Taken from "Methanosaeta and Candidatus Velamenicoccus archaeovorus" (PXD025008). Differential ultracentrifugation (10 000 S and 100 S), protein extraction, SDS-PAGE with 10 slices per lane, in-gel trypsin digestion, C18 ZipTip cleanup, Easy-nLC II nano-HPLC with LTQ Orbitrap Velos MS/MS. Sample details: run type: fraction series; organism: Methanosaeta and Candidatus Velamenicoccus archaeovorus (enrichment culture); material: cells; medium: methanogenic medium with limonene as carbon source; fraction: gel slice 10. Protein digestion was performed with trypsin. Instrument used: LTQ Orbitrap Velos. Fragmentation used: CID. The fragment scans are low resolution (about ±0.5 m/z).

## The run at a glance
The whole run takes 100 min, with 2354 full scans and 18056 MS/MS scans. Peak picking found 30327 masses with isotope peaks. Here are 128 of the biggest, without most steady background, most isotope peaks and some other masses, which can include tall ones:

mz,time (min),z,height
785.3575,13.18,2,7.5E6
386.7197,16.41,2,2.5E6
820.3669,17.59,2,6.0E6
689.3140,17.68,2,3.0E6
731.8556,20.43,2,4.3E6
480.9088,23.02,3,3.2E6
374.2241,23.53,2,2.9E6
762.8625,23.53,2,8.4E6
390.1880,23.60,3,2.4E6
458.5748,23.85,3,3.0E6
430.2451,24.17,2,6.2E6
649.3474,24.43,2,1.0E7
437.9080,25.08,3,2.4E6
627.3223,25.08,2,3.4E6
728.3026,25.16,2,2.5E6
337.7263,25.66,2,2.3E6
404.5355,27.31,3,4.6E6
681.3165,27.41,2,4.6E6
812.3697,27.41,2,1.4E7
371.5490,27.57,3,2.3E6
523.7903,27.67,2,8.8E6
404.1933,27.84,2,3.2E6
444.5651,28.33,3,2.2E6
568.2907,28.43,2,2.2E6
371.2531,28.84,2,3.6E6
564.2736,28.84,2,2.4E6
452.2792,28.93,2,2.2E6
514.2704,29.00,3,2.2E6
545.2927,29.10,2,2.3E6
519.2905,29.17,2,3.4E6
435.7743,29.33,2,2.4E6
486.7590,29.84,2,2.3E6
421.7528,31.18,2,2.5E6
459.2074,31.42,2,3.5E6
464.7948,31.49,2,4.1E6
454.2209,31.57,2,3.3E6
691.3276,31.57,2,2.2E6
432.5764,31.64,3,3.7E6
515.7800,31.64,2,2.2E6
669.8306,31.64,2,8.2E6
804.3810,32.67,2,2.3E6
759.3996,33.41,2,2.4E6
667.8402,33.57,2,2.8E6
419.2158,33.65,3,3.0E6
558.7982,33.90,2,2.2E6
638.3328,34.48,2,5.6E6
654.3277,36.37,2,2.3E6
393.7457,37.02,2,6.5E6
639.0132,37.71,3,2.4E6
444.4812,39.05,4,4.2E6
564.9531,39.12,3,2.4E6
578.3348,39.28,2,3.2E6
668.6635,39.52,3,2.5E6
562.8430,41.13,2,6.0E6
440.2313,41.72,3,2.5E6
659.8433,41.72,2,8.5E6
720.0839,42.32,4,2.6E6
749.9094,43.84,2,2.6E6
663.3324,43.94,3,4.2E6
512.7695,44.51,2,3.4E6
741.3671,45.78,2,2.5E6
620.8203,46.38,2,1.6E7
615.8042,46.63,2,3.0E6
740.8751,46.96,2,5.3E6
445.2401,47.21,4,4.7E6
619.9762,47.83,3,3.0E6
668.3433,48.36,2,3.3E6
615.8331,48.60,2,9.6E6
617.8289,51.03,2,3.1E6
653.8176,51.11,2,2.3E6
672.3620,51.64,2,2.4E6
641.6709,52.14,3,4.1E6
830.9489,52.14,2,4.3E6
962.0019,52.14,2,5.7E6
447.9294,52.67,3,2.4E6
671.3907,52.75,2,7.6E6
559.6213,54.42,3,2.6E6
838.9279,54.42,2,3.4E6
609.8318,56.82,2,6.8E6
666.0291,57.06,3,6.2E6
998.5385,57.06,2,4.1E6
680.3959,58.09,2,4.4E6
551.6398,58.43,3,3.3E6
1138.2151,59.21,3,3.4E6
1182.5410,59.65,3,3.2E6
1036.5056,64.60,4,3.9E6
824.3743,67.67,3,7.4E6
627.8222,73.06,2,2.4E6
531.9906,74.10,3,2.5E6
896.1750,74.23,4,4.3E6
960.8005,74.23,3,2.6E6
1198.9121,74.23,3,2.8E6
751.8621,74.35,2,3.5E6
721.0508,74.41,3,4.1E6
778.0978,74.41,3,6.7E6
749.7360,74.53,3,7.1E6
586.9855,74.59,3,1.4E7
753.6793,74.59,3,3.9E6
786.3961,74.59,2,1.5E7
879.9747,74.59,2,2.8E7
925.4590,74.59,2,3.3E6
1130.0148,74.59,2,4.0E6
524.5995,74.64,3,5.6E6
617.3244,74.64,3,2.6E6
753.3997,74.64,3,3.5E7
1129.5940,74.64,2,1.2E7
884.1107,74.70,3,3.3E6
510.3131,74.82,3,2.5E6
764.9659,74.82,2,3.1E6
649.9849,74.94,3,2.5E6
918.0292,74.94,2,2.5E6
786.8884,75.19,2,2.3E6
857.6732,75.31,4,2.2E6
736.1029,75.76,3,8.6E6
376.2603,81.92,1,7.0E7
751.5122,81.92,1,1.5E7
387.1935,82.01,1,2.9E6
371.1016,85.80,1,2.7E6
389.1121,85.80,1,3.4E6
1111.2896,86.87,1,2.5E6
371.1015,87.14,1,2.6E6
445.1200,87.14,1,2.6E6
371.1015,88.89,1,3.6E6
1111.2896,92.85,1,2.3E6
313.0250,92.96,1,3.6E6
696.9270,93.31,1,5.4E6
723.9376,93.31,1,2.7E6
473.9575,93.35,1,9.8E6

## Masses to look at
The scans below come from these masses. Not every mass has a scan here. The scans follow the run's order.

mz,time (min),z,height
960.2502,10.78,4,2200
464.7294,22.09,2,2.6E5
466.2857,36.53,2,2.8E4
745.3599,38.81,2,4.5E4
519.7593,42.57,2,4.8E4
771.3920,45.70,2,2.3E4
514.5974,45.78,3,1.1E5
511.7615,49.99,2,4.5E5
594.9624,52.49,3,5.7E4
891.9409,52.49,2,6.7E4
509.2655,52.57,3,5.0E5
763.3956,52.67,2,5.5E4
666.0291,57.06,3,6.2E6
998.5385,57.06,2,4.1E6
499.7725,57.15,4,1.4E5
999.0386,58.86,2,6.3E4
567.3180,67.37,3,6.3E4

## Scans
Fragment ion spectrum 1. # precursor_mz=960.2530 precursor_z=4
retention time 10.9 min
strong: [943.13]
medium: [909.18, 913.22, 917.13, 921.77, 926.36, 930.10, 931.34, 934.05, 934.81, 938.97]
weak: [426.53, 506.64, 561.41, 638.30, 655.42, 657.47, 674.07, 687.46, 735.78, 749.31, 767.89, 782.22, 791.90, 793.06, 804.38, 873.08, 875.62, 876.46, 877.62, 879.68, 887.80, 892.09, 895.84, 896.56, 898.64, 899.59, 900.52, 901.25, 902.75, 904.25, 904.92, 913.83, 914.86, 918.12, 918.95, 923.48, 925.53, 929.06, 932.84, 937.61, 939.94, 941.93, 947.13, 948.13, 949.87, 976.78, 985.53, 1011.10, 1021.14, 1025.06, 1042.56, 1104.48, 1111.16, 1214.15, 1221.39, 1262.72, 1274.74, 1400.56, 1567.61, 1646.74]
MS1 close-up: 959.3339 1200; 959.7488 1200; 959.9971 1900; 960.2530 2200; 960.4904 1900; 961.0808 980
Annotation: no assignments
Candidate: unassigned

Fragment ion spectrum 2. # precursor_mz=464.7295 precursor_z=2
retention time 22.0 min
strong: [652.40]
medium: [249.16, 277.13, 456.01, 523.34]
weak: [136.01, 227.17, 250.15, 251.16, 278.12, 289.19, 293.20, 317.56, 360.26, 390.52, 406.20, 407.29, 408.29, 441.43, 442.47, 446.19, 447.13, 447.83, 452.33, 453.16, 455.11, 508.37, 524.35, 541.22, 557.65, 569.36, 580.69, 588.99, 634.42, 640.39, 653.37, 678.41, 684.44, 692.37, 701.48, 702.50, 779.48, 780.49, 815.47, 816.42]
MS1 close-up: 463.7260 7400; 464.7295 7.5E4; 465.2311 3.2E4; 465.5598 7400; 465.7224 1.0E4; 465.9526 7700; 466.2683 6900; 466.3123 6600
Annotation: y2 289.19, y3 360.26, y4 523.34, y5 652.40, y6 815.47, y6++ 408.29, b2 277.13, b3 406.20, b4 569.36, y5-H2O 634.42, a2 249.16, parent-H2O++ 456.01, Y immonium 136.01, b3 iso1 407.29, y4 iso1 524.35, y5 iso1 653.37, y6 iso1 816.42
Candidate: LYEYANR
Match probability: 99%
Other contenders: none close

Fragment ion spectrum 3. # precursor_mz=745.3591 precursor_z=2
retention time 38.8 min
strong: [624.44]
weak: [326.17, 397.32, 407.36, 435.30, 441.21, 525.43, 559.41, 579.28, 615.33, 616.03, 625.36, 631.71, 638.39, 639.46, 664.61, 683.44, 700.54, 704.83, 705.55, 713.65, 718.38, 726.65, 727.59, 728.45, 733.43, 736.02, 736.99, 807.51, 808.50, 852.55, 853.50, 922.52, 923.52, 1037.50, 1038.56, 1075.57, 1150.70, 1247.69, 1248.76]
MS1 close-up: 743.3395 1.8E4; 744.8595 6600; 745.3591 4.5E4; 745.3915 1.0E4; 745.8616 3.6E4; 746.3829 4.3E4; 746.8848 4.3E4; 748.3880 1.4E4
Annotation: y3 397.32, y7 807.51, y8 922.52, y9 1037.50, y11 1247.69, y11++ 624.44, b6 683.44, y7 iso1 808.50, y8 iso1 923.52, y9 iso1 1038.56, y11 iso1 1248.76
Candidate: ELPIDDPANQSYK
Match probability: 99%
Other contenders: none close

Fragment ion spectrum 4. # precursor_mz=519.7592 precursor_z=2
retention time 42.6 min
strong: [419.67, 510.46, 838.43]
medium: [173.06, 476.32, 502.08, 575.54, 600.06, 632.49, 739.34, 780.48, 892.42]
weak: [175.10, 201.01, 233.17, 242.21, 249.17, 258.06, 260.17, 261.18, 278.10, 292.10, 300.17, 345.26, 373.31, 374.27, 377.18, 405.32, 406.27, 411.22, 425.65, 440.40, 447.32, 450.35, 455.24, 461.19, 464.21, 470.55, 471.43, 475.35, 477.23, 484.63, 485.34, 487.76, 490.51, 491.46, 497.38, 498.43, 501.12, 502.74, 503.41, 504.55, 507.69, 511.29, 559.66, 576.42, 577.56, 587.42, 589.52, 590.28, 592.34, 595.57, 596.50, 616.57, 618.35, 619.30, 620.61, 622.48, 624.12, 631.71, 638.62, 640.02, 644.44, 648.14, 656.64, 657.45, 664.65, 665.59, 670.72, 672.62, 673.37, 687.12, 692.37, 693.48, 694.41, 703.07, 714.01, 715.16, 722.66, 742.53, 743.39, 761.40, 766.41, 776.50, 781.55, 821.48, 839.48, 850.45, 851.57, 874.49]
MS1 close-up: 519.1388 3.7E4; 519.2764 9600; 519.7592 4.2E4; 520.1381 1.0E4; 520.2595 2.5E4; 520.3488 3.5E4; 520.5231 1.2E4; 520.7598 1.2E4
Annotation: y2 278.10, y3 464.21, y4 592.34, y5 739.34, y6 838.43, y6++ 419.67, y7++ 476.32, b2 201.01, b3 300.17, b4 447.32, b6 761.40, b7 892.42, y2-H2O 260.17, y2-NH3 261.18, b7-H2O 874.49, a2 173.06, parent-H2O++ 510.46, y6 iso1 839.48
Candidate: SIVM[+15.9949]QWMK
Match probability: 99%
Other contenders: none close

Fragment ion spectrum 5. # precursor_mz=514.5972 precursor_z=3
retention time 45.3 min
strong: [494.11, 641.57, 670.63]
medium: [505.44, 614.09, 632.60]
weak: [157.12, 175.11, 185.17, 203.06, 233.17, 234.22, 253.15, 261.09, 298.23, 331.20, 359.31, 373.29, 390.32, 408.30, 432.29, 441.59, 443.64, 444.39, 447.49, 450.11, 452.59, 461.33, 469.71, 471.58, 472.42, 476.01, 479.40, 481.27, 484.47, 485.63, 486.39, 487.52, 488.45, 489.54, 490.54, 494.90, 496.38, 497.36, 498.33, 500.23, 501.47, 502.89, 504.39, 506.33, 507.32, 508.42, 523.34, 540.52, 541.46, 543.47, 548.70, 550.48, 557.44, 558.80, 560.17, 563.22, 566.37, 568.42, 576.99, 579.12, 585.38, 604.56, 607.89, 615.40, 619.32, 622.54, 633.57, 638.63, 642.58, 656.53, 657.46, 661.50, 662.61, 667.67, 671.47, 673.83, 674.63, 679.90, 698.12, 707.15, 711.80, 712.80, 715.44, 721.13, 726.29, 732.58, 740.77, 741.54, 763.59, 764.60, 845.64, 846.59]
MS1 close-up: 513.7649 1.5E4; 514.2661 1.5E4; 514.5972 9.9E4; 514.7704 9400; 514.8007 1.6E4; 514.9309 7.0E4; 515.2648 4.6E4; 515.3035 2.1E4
Annotation: y5 505.44, y10++ 540.52, y11++ 614.09, y12++ 670.63, y13++ 721.13, b11++ 641.57, b13++ 698.12, b11-H2O++ 632.60, y5 iso1 506.33
Candidate: TTIFRFDGVPM[+15.9949]GGK
Match probability: 99%
Other contenders: none close

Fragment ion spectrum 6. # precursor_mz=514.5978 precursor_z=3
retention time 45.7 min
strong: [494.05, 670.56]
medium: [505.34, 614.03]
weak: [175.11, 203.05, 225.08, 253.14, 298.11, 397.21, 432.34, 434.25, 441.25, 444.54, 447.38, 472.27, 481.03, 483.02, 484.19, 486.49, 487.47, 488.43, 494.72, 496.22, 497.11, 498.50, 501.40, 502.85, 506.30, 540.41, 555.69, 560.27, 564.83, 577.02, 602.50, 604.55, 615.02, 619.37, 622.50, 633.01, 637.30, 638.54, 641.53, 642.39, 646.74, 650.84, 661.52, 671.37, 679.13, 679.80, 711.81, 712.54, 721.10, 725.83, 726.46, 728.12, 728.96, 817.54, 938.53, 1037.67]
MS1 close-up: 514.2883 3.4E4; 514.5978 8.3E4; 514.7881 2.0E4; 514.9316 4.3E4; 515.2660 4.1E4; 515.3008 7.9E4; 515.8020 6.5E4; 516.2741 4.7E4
The same precursor as scan 5 and at about the same time. The peaks in common include that scan's b11++, y5, y10++, y11++, y12++ and y13++.
Annotation: y5 505.34, y5++ 253.14, y10++ 540.41, y11++ 614.03, y12++ 670.56, y12+++ 447.38, y13++ 721.10, b2 203.05, b11++ 641.53, a2 175.11, y5 iso1 506.30
Candidate: TTIFRFDGVPM[+15.9949]GGK
Match probability: 99%
Other contenders: none close

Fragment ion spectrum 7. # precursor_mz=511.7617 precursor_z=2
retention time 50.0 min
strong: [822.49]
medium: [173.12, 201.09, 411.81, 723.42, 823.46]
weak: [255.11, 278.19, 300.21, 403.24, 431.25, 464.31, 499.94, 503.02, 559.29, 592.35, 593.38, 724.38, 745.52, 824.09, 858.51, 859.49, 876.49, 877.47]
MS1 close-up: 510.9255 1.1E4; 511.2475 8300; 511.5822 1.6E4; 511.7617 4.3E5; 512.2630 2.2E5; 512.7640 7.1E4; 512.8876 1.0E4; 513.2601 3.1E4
Against scan 4, this peptide measures about 15.99 Da lighter. Recurring here: that scan's b2, b3, y2, y3 and y4. Moved by the same mass: scan 4's b4 to 431.25, b6 to 745.52, b7 to 876.49, y5 to 723.42, y6 to 822.49.
Annotation: y2 278.19, y3 464.31, y4 592.35, y5 723.42, y6 822.49, y6++ 411.81, b2 201.09, b3 300.21, b4 431.25, b5 559.29, b6 745.52, b7 876.49, b7-H2O 858.51, a2 173.12, parent-H2O++ 503.02, y4 iso1 593.38, y5 iso1 724.38, y6 iso1 823.46, b7 iso1 877.47
Candidate: SIVMQWMK
Match probability: 99%
Other contenders: none close

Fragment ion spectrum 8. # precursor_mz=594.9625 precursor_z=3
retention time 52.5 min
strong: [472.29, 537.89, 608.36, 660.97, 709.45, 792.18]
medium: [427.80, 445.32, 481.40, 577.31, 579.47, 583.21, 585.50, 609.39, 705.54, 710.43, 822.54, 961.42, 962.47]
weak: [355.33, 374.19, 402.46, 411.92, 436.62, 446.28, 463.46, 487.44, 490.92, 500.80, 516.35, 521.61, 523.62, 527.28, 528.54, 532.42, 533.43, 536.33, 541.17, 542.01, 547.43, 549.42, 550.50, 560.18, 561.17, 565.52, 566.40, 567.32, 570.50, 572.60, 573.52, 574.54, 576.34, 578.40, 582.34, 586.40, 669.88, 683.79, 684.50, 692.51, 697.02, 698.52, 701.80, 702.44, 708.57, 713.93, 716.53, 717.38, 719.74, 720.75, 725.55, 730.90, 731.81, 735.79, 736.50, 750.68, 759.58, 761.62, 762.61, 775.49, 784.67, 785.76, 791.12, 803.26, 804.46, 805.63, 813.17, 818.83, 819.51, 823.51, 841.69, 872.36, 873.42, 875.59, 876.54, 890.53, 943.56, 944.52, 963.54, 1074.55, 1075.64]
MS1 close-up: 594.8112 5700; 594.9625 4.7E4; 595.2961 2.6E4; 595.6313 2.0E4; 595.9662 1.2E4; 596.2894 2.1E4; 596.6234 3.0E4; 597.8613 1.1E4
Annotation: y3 374.19, y4 445.32, y5 608.36, y6 709.45, y6++ 355.33, y7 822.54, y7++ 411.92, b7 702.44, b10 961.42, b10++ 481.40, b11 1074.55, b11++ 537.89, b13++ 669.88, b14++ 705.54, b16++ 818.83, y7-H2O 804.46, y15-H2O++ 791.12, b9-H2O 872.36, b10-H2O++ 472.29, b12-H2O++ 579.47, b13-H2O++ 660.97, y4 iso1 446.28, y5 iso1 609.39, y6 iso1 710.43, y7-H2O iso1 805.63, y7 iso1 823.51, b9-H2O iso1 873.42, b10 iso1 962.47, b11 iso1 1075.64
Candidate: SPDTDSVTSAITYANLK
Match probability: 99%
Other contenders: none close

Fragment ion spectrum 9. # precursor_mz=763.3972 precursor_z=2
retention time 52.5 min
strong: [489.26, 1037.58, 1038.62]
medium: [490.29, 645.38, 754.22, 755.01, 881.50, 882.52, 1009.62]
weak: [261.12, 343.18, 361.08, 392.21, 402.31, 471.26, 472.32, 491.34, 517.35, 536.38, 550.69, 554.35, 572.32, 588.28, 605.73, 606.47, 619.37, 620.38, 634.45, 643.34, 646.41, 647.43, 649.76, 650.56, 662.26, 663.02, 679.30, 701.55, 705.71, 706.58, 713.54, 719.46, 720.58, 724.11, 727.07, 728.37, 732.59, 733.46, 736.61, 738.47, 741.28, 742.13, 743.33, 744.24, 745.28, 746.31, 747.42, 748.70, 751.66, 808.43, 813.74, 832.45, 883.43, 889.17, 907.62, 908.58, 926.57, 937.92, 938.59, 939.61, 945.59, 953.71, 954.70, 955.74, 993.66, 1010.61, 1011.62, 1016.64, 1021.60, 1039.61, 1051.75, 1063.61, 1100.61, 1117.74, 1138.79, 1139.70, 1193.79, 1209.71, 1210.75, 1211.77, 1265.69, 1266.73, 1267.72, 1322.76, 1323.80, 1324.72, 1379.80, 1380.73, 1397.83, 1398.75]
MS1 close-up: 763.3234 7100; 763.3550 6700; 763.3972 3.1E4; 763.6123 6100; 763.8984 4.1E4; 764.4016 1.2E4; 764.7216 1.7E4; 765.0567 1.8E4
Annotation: y3 261.12, y4 392.21, y5 489.26, y6 588.28, y7 645.38, y10 1063.61, b5 619.37, b7 881.50, b8 938.59, b9 1037.58, b11 1265.69, b12 1322.76, b13 1379.80, y5-H2O 471.26, a6 738.47, a9 1009.62, y12++ or b12++ 662.26, parent-H2O++ 754.22, y5 iso1 490.29, b5 iso1 620.38, y7 iso1 646.41, b7 iso1 882.52, b8 iso1 939.61, b9 iso1 1038.62, b11 iso1 1266.73, b13 iso1 1380.73
Candidate: TTIFRFDGVPMGGK
Match probability: 99%
Other contenders: none close

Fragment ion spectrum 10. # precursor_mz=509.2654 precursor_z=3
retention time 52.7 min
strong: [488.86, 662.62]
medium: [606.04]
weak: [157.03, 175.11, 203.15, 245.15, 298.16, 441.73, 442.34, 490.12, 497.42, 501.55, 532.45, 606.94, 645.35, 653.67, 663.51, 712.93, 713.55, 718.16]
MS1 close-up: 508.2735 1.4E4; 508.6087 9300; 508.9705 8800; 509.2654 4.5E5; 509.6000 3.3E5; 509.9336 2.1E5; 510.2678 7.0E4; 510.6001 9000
Relative to scan 5, this peptide measures about 16.00 Da lighter. Moved by the same mass, divided by the ion's charge: that scan's y11++ to 606.04, y12++ to 662.62, y13++ to 712.93.
Annotation: y5 488.86, y5++ 245.15, y7 645.35, y11++ 606.04, y12++ 662.62, y13++ 712.93, b2 203.15, b3-H2O 298.16
Candidate: TTIFRFDGVPMGGK
Match probability: 90%
Other contenders: none close

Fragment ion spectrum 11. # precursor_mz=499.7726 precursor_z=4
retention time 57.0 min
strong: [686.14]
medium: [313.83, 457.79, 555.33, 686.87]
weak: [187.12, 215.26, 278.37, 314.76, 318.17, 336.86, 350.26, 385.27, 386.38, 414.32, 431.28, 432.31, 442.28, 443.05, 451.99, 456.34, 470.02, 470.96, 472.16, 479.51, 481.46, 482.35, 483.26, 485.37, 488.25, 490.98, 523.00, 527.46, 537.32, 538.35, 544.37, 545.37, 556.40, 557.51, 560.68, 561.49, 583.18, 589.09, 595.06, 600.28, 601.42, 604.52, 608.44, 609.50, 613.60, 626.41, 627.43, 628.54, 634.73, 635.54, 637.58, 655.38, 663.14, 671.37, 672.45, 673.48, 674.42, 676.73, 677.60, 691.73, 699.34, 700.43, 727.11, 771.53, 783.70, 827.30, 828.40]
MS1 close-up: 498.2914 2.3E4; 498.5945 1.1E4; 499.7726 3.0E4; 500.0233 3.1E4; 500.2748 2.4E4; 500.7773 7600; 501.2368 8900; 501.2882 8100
Annotation: y4 318.17, y5 431.28, y6 544.37, y7 672.45, y14++ 686.14, b4 456.34, b5 555.33, b6 626.41, b6++ 313.83, b5-H2O 537.32, b6-H2O 608.44, y5 iso1 432.31, y6 iso1 545.37, b6 iso1 627.43, y7 iso1 673.48
Candidate: TLLQVAPGDDTNVQILGGGK
Match probability: 99%
Other contenders: none close

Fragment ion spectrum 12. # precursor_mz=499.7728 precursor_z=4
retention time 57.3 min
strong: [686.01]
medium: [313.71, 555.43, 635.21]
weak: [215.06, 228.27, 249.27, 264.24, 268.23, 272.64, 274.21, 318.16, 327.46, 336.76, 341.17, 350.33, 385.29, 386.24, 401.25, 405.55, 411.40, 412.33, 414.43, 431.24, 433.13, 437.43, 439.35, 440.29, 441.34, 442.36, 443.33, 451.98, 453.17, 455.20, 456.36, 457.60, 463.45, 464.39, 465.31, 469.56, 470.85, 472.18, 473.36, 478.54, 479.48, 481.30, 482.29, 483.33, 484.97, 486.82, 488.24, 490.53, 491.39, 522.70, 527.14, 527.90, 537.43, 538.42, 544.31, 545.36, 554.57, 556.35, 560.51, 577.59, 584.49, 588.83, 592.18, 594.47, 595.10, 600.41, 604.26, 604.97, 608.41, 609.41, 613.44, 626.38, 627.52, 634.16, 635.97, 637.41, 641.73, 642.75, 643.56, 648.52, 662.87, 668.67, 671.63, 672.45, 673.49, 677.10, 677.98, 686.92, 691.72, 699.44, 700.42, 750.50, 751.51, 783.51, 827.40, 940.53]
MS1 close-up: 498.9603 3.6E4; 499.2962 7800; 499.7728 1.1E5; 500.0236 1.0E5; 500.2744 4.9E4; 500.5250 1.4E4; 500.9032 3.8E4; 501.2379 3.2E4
The same precursor as scan 11 and at about the same time. The peaks in common include that scan's b5, b6, b6++, y4, y5, y6, y7 and y14++.
Annotation: y4 318.16, y5 431.24, y6 544.31, y7 672.45, y8++ 386.24, y13++ 637.41, y14++ 686.01, b4 456.36, b5 555.43, b6 626.38, b6++ 313.71, b12++ 613.44, b6-H2O 608.41, y6 iso1 545.36, b6-H2O iso1 609.41, b6 iso1 627.52, y7 iso1 673.49
Candidate: TLLQVAPGDDTNVQILGGGK
Match probability: 99%
Other contenders: none close

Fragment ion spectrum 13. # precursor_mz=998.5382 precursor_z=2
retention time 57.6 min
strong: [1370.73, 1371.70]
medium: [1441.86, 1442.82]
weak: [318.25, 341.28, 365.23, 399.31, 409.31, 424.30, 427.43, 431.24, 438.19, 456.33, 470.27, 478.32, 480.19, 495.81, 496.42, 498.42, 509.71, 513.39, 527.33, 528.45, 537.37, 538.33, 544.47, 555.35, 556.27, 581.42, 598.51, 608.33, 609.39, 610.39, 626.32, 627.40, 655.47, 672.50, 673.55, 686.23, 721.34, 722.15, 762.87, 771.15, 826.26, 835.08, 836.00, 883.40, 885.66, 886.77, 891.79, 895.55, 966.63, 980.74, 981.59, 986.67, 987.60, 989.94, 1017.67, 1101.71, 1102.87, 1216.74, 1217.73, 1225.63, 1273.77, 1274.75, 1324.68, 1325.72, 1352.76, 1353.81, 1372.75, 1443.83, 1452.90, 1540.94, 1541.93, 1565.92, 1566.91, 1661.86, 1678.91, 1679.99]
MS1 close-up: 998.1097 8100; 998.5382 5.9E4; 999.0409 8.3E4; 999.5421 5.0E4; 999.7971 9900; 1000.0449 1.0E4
The same neutral mass as scan 12, at another charge and at about the same time. Recurring here: scan 12's b4, b5, b6, y5, y6, y7 and y14++.
Annotation: y5 431.24, y6 544.47, y7 672.50, y10 986.67, y11 1101.71, y13 1273.77, y14 1370.73, y14++ 686.23, y15 1441.86, y15++ 721.34, y16 1540.94, y16++ 771.15, y17++ 835.08, y18++ 891.79, b4 456.33, b5 555.35, b6 626.32, b13 1324.68, b15 1565.92, b16 1678.91, y14-NH3 1353.81, b5-H2O 537.37, b6-H2O 608.33, a6 598.51, b5 iso1 556.27, b6 iso1 627.40, y7 iso1 673.55, y10 iso1 987.60, y11 iso1 1102.87, y13 iso1 1274.75, b13 iso1 1325.72, y14 iso1 1371.70, y15 iso1 1442.82, y16 iso1 1541.93, b15 iso1 1566.91, b16 iso1 1679.99
Candidate: TLLQVAPGDDTNVQILGGGK
Match probability: 99%
Other contenders: none close

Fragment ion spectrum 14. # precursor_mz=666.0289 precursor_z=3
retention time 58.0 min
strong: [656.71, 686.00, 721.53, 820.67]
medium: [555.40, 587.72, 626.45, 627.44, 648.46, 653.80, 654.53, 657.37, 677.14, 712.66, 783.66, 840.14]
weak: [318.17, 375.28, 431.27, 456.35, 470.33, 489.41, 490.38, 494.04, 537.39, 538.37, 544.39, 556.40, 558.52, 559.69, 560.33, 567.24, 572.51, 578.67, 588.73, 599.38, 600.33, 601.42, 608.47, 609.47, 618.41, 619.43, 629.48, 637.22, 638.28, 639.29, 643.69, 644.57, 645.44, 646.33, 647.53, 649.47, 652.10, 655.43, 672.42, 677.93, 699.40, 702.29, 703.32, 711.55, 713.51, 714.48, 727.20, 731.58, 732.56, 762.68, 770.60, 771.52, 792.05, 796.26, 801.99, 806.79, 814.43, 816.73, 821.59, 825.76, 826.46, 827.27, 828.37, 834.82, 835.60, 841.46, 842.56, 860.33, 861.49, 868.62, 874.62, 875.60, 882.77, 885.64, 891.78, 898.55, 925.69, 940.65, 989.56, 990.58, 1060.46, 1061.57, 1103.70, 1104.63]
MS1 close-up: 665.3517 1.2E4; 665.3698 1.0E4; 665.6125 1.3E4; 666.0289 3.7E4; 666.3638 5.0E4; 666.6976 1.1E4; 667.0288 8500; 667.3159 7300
Same neutral mass as scan 12, in a different charge state. The peaks in common include that scan's b4, b5, b6, y4, y5, y6, y7 and y14++.
Annotation: y4 318.17, y5 431.27, y6 544.39, y7 672.42, y8 771.52, y9 885.64, y14++ 686.00, y15++ 721.53, b4 456.35, b5 555.40, b6 626.45, b15++ 783.66, b16++ 840.14, b5-H2O 537.39, b6 iso1 627.44
Candidate: TLLQVAPGDDTNVQILGGGK
Match probability: 99%
Other contenders: none close

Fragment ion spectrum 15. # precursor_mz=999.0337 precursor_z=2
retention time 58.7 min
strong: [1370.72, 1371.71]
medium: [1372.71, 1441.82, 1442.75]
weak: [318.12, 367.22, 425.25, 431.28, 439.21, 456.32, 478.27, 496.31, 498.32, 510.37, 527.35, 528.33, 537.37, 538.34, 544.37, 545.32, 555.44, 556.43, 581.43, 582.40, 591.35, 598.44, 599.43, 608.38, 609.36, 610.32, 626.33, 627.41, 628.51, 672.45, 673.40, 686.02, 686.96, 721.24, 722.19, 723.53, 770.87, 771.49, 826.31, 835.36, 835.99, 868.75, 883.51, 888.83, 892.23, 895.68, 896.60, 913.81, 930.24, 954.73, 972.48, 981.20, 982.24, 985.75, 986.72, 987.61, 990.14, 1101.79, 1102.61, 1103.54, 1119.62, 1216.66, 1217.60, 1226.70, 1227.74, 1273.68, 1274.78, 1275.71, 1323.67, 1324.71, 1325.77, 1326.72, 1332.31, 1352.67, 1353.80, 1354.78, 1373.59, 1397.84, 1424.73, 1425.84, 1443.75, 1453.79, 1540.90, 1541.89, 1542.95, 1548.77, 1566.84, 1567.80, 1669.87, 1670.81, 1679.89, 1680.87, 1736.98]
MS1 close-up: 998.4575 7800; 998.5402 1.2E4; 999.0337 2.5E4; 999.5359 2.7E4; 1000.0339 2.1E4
Against scan 14, this peptide measures about 0.99 Da heavier. Recurring here: that scan's b5, b6, y5 and y7.
Annotation: y5 431.28, y7 672.45, y11 1102.61, y12 1217.60, y13 1274.78, y14 1371.71, y15 1442.75, y16 1541.89, y18++ 892.23, b5 555.44, b6 626.33, b15 1566.84, b16 1679.89, y14-H2O 1353.80, b5-NH3 538.34, b6-H2O 608.38, b6-NH3 609.36, a6 598.44, parent-H2O++ 990.14, b6-NH3 iso1 610.32, y11 iso1 1103.54, y13 iso1 1275.71, y14 iso1 1372.71, y15 iso1 1443.75, y16 iso1 1542.95, b15 iso1 1567.80
Candidate: TLLQVAPGDDTN[+0.9840]VQILGGGK
Match probability: 95%
Other contenders: none close

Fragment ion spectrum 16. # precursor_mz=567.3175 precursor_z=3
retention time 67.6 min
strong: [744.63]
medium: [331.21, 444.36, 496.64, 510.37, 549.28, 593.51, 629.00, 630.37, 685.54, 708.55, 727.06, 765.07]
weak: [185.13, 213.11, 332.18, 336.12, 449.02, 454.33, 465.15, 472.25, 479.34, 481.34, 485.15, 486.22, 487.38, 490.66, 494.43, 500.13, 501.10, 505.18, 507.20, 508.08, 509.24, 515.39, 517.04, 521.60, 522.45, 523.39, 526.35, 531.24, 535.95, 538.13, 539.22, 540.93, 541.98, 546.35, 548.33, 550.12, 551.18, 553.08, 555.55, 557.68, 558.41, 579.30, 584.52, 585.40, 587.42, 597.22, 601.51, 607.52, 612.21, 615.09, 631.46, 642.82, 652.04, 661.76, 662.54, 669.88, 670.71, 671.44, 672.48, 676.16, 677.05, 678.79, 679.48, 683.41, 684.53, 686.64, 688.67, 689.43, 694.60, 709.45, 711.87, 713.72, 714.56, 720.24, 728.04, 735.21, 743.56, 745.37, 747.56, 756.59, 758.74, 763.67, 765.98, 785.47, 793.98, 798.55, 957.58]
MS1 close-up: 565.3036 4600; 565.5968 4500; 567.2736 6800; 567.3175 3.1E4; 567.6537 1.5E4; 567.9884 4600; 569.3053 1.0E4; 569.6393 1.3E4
Annotation: no assignments
Candidate: no peptide assigned

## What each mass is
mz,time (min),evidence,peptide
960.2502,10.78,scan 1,unknown
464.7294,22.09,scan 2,LYEYANR
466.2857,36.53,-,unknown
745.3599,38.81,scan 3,ELPIDDPANQSYK
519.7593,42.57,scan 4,SIVM[+15.9949]QWMK
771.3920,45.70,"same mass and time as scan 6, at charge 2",TTIFRFDGVPM[+15.9949]GGK
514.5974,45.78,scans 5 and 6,TTIFRFDGVPM[+15.9949]GGK
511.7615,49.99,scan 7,SIVMQWMK
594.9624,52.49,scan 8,SPDTDSVTSAITYANLK
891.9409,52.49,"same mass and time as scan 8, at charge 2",SPDTDSVTSAITYANLK
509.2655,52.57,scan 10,TTIFRFDGVPMGGK
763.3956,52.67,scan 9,TTIFRFDGVPMGGK
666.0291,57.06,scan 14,TLLQVAPGDDTNVQILGGGK
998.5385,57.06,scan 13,TLLQVAPGDDTNVQILGGGK
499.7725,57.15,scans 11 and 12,TLLQVAPGDDTNVQILGGGK
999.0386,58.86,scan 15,TLLQVAPGDDTN[+0.9840]VQILGGGK
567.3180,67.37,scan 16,unknown